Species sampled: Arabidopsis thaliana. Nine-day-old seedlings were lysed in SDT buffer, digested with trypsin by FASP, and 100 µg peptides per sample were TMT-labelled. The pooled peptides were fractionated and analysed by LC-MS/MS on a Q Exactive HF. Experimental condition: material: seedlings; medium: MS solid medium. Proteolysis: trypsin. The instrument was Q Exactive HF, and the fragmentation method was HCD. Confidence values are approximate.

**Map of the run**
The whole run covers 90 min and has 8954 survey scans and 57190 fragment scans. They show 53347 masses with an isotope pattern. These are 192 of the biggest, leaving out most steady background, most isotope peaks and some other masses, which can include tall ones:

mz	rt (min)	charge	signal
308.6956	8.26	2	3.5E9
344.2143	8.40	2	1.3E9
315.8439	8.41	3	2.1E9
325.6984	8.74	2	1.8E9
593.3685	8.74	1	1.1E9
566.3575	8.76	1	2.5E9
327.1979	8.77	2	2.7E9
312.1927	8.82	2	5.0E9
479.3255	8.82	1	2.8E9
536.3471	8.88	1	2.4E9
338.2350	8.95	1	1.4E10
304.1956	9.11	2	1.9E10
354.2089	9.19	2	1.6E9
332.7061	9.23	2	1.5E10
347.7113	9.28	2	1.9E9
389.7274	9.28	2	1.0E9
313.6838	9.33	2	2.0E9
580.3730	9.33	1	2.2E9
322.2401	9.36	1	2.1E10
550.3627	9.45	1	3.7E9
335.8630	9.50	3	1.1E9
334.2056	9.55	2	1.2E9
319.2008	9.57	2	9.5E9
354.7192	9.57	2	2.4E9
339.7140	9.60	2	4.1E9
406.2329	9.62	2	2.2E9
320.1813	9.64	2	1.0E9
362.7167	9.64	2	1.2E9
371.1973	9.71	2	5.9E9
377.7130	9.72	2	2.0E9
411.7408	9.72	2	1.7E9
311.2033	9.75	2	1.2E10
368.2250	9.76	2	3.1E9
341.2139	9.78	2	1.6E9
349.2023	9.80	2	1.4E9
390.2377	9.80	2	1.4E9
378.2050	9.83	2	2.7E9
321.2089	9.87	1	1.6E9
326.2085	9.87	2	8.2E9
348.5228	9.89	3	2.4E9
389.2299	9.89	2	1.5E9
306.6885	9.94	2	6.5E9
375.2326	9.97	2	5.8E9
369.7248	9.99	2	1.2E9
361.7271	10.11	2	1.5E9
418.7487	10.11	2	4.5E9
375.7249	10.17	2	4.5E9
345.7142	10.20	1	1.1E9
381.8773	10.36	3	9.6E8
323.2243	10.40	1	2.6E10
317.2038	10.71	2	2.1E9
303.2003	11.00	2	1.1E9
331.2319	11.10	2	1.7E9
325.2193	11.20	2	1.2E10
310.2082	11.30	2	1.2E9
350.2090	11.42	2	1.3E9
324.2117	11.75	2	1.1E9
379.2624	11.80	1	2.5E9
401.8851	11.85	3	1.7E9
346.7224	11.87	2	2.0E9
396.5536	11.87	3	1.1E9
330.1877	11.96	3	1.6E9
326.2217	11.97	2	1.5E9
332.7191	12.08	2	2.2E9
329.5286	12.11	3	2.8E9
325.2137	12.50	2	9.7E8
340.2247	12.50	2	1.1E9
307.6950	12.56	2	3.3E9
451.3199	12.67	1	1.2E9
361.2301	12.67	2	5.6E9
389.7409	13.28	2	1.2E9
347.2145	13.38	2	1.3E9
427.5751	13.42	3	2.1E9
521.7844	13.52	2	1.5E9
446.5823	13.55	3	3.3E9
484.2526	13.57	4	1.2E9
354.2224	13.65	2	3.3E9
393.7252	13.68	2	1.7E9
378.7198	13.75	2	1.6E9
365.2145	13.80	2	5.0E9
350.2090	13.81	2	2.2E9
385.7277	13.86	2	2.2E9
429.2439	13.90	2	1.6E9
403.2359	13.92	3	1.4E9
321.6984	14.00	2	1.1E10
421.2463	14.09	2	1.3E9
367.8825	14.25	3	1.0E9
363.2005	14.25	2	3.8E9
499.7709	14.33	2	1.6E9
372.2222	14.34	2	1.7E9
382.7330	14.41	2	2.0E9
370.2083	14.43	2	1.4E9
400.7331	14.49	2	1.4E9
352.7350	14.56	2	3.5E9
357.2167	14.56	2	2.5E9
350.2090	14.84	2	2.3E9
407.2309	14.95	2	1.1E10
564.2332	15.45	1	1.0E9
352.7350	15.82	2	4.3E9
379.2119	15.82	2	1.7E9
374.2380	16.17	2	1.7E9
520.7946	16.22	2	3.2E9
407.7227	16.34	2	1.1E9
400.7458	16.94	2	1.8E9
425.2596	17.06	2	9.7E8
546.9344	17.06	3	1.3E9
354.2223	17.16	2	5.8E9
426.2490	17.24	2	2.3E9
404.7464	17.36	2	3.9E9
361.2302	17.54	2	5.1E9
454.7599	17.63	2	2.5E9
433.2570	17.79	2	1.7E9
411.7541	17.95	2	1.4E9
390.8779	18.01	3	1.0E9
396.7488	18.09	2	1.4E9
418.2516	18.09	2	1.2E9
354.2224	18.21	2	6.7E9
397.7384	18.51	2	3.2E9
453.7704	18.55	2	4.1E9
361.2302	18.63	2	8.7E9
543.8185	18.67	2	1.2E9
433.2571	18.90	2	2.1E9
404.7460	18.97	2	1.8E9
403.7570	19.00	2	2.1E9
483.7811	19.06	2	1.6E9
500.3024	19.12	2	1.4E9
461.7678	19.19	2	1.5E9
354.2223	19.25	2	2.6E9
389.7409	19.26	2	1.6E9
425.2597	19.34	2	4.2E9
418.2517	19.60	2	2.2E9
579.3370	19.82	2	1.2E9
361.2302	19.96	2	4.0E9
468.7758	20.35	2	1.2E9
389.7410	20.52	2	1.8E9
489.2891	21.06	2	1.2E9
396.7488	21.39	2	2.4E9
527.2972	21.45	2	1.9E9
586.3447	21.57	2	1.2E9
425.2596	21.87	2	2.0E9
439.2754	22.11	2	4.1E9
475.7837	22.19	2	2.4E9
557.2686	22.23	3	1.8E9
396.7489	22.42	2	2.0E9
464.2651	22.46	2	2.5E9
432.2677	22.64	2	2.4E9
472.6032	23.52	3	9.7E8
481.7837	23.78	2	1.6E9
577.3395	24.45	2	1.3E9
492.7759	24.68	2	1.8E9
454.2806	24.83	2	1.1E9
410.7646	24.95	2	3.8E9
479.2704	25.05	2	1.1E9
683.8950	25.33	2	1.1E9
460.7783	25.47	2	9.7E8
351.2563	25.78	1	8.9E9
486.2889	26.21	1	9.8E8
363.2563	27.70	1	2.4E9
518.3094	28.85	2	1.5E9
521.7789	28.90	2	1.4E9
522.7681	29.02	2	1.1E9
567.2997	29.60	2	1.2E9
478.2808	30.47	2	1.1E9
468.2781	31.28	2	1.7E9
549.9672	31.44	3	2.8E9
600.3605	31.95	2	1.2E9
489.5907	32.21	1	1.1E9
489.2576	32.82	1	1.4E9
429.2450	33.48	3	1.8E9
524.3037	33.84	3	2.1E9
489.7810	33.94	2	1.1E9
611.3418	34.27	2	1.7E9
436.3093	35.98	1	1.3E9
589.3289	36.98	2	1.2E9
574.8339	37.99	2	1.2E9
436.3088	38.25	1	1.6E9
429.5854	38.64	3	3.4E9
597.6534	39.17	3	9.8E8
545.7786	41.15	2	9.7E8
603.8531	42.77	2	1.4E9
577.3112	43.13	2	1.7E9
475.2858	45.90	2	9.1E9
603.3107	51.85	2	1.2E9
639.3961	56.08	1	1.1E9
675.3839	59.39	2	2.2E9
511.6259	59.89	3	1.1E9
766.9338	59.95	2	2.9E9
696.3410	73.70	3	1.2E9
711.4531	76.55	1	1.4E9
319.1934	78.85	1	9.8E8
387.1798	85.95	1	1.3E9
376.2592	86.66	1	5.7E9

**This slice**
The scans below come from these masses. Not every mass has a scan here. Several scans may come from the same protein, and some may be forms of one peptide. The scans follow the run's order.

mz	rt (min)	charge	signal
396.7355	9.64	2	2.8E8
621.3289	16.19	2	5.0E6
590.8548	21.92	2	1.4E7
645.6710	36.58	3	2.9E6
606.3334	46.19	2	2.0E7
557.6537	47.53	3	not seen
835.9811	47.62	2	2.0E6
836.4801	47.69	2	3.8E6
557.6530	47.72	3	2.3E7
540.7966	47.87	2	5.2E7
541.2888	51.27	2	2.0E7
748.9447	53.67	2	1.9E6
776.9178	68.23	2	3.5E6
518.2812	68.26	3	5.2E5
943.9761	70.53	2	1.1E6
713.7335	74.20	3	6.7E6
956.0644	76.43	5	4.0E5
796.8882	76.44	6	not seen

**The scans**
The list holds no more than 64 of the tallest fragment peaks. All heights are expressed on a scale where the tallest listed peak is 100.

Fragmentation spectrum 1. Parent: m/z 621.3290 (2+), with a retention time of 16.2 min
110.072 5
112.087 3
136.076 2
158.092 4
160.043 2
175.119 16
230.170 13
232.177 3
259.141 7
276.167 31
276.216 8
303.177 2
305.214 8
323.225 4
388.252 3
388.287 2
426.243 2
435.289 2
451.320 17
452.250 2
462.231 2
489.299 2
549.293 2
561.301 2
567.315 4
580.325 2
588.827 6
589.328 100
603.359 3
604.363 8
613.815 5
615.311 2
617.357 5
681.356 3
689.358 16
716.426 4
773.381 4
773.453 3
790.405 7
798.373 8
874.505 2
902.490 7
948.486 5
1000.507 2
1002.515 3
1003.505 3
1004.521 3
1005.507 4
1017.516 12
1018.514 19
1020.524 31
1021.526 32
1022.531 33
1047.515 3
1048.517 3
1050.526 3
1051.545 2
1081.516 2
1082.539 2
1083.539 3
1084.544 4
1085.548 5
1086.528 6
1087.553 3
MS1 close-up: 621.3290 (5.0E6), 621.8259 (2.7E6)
Proposed sequence: [TMTpro]-M[Oxidation]TQVGETR [almost certain]
Source protein: Transmembrane protein, (DUF1191) (Q8L9G2)
Peak annotations:
112.09: immonium R-NH3
158.09: y1-NH3
175.12: y1
259.14: y2-NH3
276.17: y2
305.21: whole tag
452.25: b1
462.23: y4
489.30: b2-CH4SO
561.30: y5
589.33: p-CH4SO++
617.36: b3-CH4SO
681.36: b3
689.36: y6
716.43: b4-CH4SO
773.38: y7-NH3
773.45: b5-CH4SO
790.41: y7
902.49: b6-CH4SO
948.49: b6-H2O

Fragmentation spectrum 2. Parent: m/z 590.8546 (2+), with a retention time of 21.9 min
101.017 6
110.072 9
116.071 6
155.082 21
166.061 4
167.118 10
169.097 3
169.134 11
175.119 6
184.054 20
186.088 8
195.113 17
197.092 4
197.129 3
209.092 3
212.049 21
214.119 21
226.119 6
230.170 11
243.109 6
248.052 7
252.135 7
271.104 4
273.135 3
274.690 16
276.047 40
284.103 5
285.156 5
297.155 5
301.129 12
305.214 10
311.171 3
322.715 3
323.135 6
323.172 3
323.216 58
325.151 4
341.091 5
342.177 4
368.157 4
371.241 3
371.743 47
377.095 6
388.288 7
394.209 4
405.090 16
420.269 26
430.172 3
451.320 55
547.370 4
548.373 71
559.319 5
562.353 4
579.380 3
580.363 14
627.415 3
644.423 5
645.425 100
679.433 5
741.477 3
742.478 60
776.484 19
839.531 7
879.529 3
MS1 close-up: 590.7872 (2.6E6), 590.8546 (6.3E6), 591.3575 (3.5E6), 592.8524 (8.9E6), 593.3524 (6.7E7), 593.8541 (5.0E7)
Proposed sequence: VNAGPPPPK[TMTpro] [almost certain]
Source protein: 29 kDa ribonucleoprotein, chloroplastic (CP29A, Q43349) (or a close relative)
Peak annotations:
155.08: internal GP
167.12: internal PP-CO
186.09: internal NA
195.11: internal PP
197.09: b2-NH3
214.12: b2
226.12: internal AGP
243.11: internal NAG
252.14: internal GPP
285.16: b3
305.21: whole tag
323.17: internal AGPP
325.15: b4-NH3
342.18: b4
371.74: y4++
420.27: y5++
451.32: y1
548.37: y2
627.42: y3-H2O
645.43: y3
742.48: y4
839.53: y5
879.53: y6-NH3

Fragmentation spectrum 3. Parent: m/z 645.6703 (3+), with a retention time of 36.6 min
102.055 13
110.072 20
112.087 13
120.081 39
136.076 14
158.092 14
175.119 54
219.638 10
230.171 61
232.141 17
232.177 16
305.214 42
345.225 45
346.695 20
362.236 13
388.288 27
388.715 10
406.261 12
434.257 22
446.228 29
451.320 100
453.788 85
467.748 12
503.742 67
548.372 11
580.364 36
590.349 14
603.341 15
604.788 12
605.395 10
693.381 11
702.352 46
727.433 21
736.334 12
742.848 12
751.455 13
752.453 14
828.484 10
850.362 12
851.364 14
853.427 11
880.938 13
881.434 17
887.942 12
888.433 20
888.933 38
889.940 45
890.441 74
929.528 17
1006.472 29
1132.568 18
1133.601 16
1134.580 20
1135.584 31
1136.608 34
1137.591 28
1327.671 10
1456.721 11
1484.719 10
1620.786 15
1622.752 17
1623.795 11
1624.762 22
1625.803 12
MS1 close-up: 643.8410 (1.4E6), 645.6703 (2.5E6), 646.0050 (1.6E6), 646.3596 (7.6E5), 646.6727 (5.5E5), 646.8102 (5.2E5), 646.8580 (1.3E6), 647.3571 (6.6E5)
Proposed sequence: [TMTpro]-ERGEDDTTFEK[TMTpro] [almost certain]
Source protein: Protein ROOT HAIR DEFECTIVE 3 homolog 2 (At5g45160, Q9FKE9)
Peak annotations:
102.06: immonium E
112.09: immonium R-NH3
120.08: immonium F
305.21: whole tag
388.72: b4++
406.26: a1
434.26: b1
446.23: b5++
451.32: y1
503.74: b6++
580.36: y2
604.79: b8++
727.43: y3
742.85: b10++
828.48: y4
929.53: y5
1006.47: b6
1484.72: y10-NH3

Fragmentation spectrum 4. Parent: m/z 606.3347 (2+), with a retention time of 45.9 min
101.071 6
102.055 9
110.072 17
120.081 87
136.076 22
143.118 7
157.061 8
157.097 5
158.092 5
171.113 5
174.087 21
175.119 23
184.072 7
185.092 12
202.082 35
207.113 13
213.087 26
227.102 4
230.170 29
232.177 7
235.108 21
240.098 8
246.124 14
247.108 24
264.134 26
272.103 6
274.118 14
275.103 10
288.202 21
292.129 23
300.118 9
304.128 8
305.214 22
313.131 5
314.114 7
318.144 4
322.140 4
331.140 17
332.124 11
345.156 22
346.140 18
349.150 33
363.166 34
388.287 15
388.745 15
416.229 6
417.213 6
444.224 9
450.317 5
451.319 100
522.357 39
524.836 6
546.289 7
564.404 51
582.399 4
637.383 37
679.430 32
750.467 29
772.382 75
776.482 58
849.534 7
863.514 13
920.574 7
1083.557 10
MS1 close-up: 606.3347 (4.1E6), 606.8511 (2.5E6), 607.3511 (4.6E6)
Proposed sequence: NSFSPDLK[TMTpro] [almost certain]
Source protein: 29 kDa ribonucleoprotein, chloroplastic (CP29A, Q43349)
Peak annotations:
120.08: immonium F
174.09: a2
184.07: b2-H2O
202.08: b2
300.12: internal SPD
304.13: internal SFS-H2O
305.21: whole tag
322.14: internal SFS
331.14: b3-H2O
332.12: b3-NH3
349.15: b3
388.75: y4++
451.32: y1
564.40: y2
679.43: y3
776.48: y4
863.51: y5

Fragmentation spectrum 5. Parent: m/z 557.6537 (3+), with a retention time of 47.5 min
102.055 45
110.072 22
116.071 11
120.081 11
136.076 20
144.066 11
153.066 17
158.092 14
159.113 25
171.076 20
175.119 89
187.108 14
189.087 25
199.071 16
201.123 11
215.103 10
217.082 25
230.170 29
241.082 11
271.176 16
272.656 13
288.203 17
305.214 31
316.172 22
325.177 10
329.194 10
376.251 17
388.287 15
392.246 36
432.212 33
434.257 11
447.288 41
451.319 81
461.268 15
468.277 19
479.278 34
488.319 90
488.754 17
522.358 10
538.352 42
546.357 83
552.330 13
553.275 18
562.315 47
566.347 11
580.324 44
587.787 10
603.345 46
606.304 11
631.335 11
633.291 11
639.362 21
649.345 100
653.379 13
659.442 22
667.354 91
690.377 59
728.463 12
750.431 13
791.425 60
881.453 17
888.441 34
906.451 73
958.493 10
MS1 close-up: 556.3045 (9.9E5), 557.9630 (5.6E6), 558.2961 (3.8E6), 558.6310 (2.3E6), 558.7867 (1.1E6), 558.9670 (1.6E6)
Proposed sequence: [TMTpro]-AAVISEEESK[TMTpro] [almost certain]
Source protein: Protein NRT1/ PTR FAMILY 8.3 (NPF8.3, P46032)
Peak annotations:
102.06: immonium E
305.21: whole tag
376.25: b1
447.29: b2
451.32: y1
538.35: y2
546.36: b3
659.44: b4
728.46: b5-H2O
Likely also present: [TMTpro]-SSTSVDTSDSLLR, charge 3, m/z 557.96; its peaks: y1 175.12, y2 288.20, b2 479.28, y4 488.32, b3 580.32, y5 603.35, b4 667.35, y6 690.38, y7 791.43, b6 881.45, y8 906.45

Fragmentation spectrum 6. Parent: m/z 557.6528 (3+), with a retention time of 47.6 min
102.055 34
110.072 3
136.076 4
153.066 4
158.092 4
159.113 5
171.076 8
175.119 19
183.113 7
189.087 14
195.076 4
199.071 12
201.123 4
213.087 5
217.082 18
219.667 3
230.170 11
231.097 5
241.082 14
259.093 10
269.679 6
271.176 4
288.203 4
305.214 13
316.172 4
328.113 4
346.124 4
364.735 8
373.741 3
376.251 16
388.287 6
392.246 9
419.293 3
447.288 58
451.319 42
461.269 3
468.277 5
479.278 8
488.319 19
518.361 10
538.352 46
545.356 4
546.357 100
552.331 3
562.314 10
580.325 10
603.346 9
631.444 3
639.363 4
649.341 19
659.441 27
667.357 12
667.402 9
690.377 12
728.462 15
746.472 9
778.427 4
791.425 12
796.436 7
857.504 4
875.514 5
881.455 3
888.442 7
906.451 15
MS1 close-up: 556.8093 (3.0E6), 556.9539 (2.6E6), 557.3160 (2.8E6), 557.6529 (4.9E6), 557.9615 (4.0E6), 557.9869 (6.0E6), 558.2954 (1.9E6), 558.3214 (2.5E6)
The same precursor as scan 5 and at about the same time. Recurring here: scan 5's b1, b2, b3, b4, y1 and y2.
Proposed sequence: [TMTpro]-AAVISEEESK[TMTpro] [almost certain]
Source protein: Protein NRT1/ PTR FAMILY 8.3 (NPF8.3, P46032)
Peak annotations:
102.06: immonium E
183.11: internal IS-H2O
189.09: internal SE-CO
199.07: internal SE-H2O
201.12: internal IS
217.08: internal SE
231.10: internal EE-CO
241.08: internal EE-H2O
259.09: internal EE
269.68: y2++
305.21: whole tag
328.11: internal SEE-H2O
346.12: internal SEE
376.25: b1
419.29: a2
447.29: b2
451.32: y1
518.36: a3
538.35: y2
546.36: b3
631.44: a4
659.44: b4
728.46: b5-H2O
746.47: b5
778.43: y4-H2O
796.44: y4
857.50: b6-H2O
875.51: b6
Likely also present: [TMTpro]-SSTSVDTSDSLLR, charge 3, m/z 557.96; its peaks: y1 175.12, y2 288.20, b2 479.28, y4 488.32, b3 580.33, y5 603.35, b4 667.36, y6 690.38, y7 791.43, b6 881.46, y8 906.45

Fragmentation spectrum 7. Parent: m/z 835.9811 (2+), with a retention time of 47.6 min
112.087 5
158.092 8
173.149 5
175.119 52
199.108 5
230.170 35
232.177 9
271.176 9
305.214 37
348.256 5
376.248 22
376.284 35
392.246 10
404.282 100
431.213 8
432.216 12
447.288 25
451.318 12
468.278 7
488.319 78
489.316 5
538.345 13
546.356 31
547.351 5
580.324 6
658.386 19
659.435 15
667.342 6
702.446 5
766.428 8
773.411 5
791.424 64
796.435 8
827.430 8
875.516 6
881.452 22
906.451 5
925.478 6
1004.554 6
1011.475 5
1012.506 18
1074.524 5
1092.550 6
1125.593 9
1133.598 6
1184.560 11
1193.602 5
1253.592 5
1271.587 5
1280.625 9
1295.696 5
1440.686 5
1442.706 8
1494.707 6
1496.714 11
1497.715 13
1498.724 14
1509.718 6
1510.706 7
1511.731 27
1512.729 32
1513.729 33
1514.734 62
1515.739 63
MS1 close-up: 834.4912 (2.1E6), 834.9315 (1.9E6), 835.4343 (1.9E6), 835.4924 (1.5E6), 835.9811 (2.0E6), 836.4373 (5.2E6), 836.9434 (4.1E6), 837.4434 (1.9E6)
Same neutral mass as scan 5, in a different charge state and at about the same time. Shared peaks include scan 5's b1, b2, b3, b4, y1 and y2.
Proposed sequence: [TMTpro]-AAVISEEESK[TMTpro] [highly likely]
Source protein: Protein NRT1/ PTR FAMILY 8.3 (NPF8.3, P46032)
Peak annotations:
305.21: whole tag
348.26: a1
376.25: b1
447.29: b2
451.32: y1
538.35: y2
546.36: b3
659.44: b4
796.44: y4
875.52: b6
925.48: y5
1004.55: b7
1012.51: y6
1125.59: y7
1133.60: b8
1295.70: y9

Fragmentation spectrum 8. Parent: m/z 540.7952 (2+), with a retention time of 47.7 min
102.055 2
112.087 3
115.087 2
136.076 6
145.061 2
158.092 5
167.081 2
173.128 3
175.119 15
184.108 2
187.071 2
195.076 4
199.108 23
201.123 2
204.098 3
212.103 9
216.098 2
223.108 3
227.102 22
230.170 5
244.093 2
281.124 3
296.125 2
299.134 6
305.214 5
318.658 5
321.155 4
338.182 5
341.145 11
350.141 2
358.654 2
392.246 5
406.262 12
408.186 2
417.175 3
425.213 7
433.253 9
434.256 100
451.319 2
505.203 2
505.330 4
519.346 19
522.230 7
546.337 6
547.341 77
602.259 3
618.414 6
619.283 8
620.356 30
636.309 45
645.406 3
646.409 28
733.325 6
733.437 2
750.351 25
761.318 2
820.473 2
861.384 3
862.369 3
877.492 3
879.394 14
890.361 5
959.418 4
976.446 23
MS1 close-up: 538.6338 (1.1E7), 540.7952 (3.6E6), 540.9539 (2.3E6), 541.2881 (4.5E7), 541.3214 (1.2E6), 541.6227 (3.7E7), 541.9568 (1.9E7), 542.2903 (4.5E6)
Proposed sequence: [TMTpro]-SIDISGAN [more likely than not]
Source protein: 18.1 kDa class I heat shock protein (HSP18.1, P19037), if the peptide is right
Peak annotations:
187.07: y2-NH3
204.10: y2
244.09: y3-NH3
305.21: whole tag
392.25: b1
505.33: b2
620.36: b3
733.44: b4
820.47: b5
877.49: b6
Likely also present: [TMTpro]-EIVPENPNSYR, charge 3, m/z 541.29; its peaks: y1 175.12, y2 338.18, y3 425.21, b2 547.34, y5 636.31, b3 646.41, y6 750.35, y7 879.39, y8 976.45

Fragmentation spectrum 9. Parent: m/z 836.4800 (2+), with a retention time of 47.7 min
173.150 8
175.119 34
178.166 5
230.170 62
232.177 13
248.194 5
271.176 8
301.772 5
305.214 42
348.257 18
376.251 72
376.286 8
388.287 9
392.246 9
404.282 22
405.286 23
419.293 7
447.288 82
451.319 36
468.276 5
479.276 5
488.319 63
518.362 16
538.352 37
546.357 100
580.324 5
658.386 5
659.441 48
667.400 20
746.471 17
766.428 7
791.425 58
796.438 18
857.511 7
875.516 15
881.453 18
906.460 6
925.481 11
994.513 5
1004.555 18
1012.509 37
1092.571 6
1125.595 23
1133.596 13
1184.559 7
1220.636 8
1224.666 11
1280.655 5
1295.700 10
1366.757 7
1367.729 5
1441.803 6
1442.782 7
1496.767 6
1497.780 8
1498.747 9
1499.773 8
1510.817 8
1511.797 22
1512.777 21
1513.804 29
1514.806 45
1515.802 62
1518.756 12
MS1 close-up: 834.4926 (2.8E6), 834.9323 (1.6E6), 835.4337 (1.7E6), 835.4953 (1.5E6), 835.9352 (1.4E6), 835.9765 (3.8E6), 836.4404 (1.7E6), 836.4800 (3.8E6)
Proposed sequence: [TMTpro]-AAVISEEESK[TMTpro] picked at isotope +1 [almost certain]
Source protein: Protein NRT1/ PTR FAMILY 8.3 (NPF8.3, P46032)
Peak annotations:
305.21: whole tag
348.26: a1
376.25: b1
419.29: a2
447.29: b2
451.32: y1
518.36: a3
538.35: y2
546.36: b3
659.44: b4
667.40: y3
746.47: b5
796.44: y4
857.51: b6-H2O
875.52: b6
925.48: y5
1004.56: b7
1012.51: y6
1125.60: y7
1133.60: b8
1220.64: b9
1224.67: y8
1295.70: y9

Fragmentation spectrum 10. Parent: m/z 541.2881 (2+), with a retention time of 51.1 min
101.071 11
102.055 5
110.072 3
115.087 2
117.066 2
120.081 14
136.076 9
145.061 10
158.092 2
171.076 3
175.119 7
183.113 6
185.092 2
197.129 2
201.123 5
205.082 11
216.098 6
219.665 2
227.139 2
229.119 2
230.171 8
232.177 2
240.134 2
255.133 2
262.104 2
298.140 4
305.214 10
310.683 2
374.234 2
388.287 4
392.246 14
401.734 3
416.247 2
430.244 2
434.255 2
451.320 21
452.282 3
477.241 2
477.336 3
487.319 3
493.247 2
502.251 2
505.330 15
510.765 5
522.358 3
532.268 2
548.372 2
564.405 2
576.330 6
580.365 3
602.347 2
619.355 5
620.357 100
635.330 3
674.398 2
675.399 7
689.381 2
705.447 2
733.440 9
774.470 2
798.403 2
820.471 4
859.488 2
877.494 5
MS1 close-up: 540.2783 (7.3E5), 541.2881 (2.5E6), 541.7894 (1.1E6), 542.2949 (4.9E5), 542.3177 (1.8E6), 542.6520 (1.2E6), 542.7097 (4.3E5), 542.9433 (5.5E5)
Proposed sequence: [TMTpro]-SIDISGAN[Deamidated] [almost certain]
Source protein: 18.1 kDa class I heat shock protein (HSP18.1, P19037)
Peak annotations:
117.07: internal SG-CO
145.06: internal SG
183.11: internal IS-H2O
201.12: internal IS
205.08: y2
216.10: internal SGA
229.12: internal ID
262.10: y3
305.21: whole tag
392.25: b1
477.34: a2
487.32: b2-H2O
505.33: b2
602.35: b3-H2O
620.36: b3
705.45: a4
733.44: b4
820.47: b5
859.49: b6-H2O
877.49: b6

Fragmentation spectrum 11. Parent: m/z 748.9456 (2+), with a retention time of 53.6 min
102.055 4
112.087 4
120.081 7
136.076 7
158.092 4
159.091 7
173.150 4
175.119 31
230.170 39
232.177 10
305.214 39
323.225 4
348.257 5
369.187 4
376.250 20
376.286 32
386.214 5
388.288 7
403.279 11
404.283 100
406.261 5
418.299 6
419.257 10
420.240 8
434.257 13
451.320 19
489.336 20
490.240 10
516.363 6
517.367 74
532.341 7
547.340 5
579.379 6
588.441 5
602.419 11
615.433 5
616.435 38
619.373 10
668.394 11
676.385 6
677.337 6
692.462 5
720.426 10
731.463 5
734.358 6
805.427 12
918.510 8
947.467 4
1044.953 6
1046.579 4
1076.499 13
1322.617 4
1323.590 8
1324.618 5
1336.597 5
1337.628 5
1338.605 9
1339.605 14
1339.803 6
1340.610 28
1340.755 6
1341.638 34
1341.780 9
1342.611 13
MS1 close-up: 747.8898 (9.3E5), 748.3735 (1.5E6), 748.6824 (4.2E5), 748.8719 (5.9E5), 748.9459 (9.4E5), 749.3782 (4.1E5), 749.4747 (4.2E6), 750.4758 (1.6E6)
Proposed sequence: [TMTpro]-IEEELQK[TMTpro] [about even]; [TMTpro]-EIEELQK[TMTpro] [less likely]
Peak annotations, assuming the first:
102.06: immonium E
305.21: whole tag
418.30: b1
451.32: y1
547.34: b2
579.38: y2
676.39: b3
692.46: y3
805.43: b4
918.51: b5
1046.58: b6

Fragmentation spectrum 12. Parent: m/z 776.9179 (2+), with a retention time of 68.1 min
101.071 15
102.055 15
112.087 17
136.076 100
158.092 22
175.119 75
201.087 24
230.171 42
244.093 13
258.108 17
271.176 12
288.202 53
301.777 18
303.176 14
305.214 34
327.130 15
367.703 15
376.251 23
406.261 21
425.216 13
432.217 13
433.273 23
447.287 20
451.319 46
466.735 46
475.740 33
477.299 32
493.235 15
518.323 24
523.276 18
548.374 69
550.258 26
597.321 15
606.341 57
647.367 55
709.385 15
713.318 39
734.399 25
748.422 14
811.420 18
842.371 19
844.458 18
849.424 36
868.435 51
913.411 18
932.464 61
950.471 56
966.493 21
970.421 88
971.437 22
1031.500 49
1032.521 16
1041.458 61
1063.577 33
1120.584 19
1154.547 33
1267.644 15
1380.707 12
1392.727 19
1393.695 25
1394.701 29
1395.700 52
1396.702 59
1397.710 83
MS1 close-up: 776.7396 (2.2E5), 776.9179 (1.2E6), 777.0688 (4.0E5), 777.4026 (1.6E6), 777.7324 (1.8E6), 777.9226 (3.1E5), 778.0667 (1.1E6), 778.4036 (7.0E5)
Proposed sequence: [TMTpro]-QFEQEVAELR [highly likely]
Source protein: Protein ROOT HAIR DEFECTIVE 3 homolog 2 (At5g45160, Q9FKE9)
Peak annotations:
101.07: immonium Q
102.06: immonium E
112.09: immonium R-NH3
158.09: y1-NH3
175.12: y1
271.18: y2-NH3
288.20: y2
305.21: whole tag
433.27: b1
709.39: b3
844.46: y7
966.49: b5

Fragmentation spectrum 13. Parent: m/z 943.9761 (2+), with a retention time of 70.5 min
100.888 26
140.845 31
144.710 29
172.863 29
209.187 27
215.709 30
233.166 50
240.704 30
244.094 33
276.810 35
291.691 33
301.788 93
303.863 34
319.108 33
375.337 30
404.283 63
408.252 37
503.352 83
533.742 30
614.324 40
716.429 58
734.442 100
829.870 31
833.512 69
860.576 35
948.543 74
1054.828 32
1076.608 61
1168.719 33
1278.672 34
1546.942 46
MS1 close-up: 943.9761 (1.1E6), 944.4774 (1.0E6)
Proposed sequence: no confident match

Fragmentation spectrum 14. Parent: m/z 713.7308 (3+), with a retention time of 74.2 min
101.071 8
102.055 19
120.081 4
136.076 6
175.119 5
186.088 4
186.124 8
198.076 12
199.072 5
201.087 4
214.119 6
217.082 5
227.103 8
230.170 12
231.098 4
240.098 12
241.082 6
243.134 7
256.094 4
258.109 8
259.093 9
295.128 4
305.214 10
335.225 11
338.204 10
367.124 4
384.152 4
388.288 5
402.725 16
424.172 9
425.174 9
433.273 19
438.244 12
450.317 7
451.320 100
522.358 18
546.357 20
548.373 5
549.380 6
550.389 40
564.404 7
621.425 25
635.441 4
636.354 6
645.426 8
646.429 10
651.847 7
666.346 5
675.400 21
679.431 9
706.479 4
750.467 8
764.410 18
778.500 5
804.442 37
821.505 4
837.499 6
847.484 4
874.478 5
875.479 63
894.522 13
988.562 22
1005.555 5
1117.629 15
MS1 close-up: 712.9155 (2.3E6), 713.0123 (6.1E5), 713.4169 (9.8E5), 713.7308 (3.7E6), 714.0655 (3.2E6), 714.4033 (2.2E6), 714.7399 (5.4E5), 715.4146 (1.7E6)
Proposed sequence: [TMTpro]-QIEEALEQGSEAVK[TMTpro] [almost certain]
Source protein: Chloroplastic group IIB intron splicing facilitator CRS2-B, chloroplastic (CRS2B, Q9LF14)
Peak annotations:
101.07: immonium Q
102.06: immonium E
186.09: internal QG
199.07: internal SE-H2O
201.09: internal EA
217.08: internal SE
231.10: internal EE-CO
240.10: internal EQ-H2O
241.08: internal EE-H2O
243.13: internal IE
258.11: internal EQ
259.09: internal EE
305.21: whole tag
433.27: b1
451.32: y1
546.36: b2
550.39: y2
621.43: y3
675.40: b3
750.47: y4
804.44: b4
837.50: y5
847.48: a5
875.48: b5
894.52: y6
988.56: b6
1005.56: y7-NH3

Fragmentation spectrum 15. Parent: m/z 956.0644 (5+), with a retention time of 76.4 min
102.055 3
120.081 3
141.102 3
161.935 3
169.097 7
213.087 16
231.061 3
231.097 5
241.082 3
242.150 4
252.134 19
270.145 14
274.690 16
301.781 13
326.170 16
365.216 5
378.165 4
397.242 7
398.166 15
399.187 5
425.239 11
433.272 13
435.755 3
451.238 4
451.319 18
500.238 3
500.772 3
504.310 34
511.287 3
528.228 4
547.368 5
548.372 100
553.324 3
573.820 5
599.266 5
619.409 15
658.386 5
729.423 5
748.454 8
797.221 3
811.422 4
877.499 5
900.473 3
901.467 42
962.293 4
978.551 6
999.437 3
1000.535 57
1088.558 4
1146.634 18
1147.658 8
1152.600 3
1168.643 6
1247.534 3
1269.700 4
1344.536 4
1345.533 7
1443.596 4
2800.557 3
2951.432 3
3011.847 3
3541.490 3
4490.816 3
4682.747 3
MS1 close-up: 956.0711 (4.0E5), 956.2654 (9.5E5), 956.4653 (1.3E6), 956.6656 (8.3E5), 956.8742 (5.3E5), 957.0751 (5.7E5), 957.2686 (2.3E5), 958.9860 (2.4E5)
Proposed sequence: [TMTpro]-QAPGAGDVPATIQEEDDDDDVPDLVVGETFETPATEEAPK[TMTpro] [highly likely]
Source protein: Nascent polypeptide-associated complex subunit beta (At1g73230, Q9CAT7)
Peak annotations:
102.06: immonium E
120.08: immonium F
141.10: internal AP-CO
169.10: internal AP
213.09: internal PD
231.06: internal DD
231.10: internal ET
242.15: internal IQ
252.13: internal PAT-H2O
270.15: internal PAT
274.69: y2++
326.17: internal PDL
378.17: internal ETF
398.17: internal PGAGD
399.19: internal ETPA
425.24: internal VPDL
433.27: b1
451.32: y1
500.24: internal IQEE
504.31: b2
511.29: internal PATIQ
528.23: internal PATEE
548.37: y2
573.82: y8++
599.27: internal PATEEA
619.41: y3
658.39: b4
729.42: b5
748.45: y4
877.50: y5
901.47: b7
978.55: y6
1000.54: b8
1146.63: y8
1168.64: b10

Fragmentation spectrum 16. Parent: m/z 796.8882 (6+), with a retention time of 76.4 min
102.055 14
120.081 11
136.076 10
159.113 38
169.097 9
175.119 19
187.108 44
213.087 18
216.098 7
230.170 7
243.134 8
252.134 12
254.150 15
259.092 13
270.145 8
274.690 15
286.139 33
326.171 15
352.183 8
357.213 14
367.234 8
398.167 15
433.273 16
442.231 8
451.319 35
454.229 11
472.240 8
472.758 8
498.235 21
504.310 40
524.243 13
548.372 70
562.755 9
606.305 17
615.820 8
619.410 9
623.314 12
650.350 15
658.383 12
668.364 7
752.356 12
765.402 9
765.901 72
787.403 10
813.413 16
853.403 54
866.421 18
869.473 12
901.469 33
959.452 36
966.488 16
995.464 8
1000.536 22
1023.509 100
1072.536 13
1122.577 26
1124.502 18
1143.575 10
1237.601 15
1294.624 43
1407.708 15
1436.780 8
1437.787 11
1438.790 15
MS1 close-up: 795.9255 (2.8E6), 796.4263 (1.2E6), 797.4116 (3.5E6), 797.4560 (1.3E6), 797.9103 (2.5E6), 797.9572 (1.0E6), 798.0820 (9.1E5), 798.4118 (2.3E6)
Same neutral mass as scan 15, at another charge and at about the same time. Shared peaks include scan 15's b2, b4, b7, b8, y1, y2, y2++ and y3.
Proposed sequence: [TMTpro]-QAPGAGDVPATIQEEDDDDDVPDLVVGETFETPATEEAPK[TMTpro] [about even]
Source protein: Nascent polypeptide-associated complex subunit beta (At1g73230, Q9CAT7), if the peptide is right
Peak annotations:
102.06: immonium E
120.08: immonium F
252.13: internal PAT-H2O
270.15: internal PAT
274.69: y2++
286.14: internal VGE
326.17: internal PDL
398.17: internal PGAGD
433.27: b1
451.32: y1
472.24: internal TIQE
504.31: b2
548.37: y2
619.41: y3
658.38: b4
901.47: b7
1000.54: b8

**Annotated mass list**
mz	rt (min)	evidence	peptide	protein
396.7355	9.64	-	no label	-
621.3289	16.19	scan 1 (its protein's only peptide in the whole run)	[TMTpro]-M[Oxidation]TQVGETR	Transmembrane protein, (DUF1191) (Q8L9G2) (rests on one peptide)
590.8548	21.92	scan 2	VNAGPPPPK[TMTpro]	CP29A (or a close relative)
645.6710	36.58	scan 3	[TMTpro]-ERGEDDTTFEK[TMTpro]	At5g45160
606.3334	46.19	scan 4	NSFSPDLK[TMTpro]	CP29A
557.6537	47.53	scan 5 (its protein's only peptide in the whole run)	[TMTpro]-AAVISEEESK[TMTpro]	NPF8.3 (rests on one peptide)
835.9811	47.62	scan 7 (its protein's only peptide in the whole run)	[TMTpro]-AAVISEEESK[TMTpro]	NPF8.3 (rests on one peptide)
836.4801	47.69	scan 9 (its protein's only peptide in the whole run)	[TMTpro]-AAVISEEESK[TMTpro] picked at isotope +1	NPF8.3 (rests on one peptide)
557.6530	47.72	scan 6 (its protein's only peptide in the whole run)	[TMTpro]-AAVISEEESK[TMTpro]	NPF8.3 (rests on one peptide)
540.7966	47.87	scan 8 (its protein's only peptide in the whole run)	[TMTpro]-SIDISGAN (uncertain)	HSP18.1, if the peptide is right (rests on one peptide)
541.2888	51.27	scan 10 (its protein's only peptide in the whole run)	[TMTpro]-SIDISGAN[Deamidated]	HSP18.1 (rests on one peptide)
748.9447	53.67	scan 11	[TMTpro]-IEEELQK[TMTpro] (uncertain)	-
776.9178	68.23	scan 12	[TMTpro]-QFEQEVAELR	At5g45160
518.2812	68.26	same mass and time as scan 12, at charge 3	[TMTpro]-QFEQEVAELR	At5g45160
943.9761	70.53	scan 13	no label	-
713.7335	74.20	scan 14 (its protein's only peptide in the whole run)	[TMTpro]-QIEEALEQGSEAVK[TMTpro]	CRS2B (rests on one peptide)
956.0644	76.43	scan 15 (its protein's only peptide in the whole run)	[TMTpro]-QAPGAGDVPATIQEEDDDDDVPDLVVGETFETPATEEAPK[TMTpro]	At1g73230 (rests on one peptide)
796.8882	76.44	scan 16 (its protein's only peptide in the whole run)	[TMTpro]-QAPGAGDVPATIQEEDDDDDVPDLVVGETFETPATEEAPK[TMTpro] (uncertain)	At1g73230, if the peptide is right (rests on one peptide)

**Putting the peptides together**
- Scans 2 and 4: 2 peptides of 29 kDa ribonucleoprotein, chloroplastic (CP29A, Q43349). These scans cover residues 93-100 and 172-180 of its 342 residues. 1 of the peptides could also come from a close relative.
- Scans 3 and 12: 2 peptides of Protein ROOT HAIR DEFECTIVE 3 homolog 2 (At5g45160, Q9FKE9). These scans cover residues 105-115 and 227-236 of its 834 residues.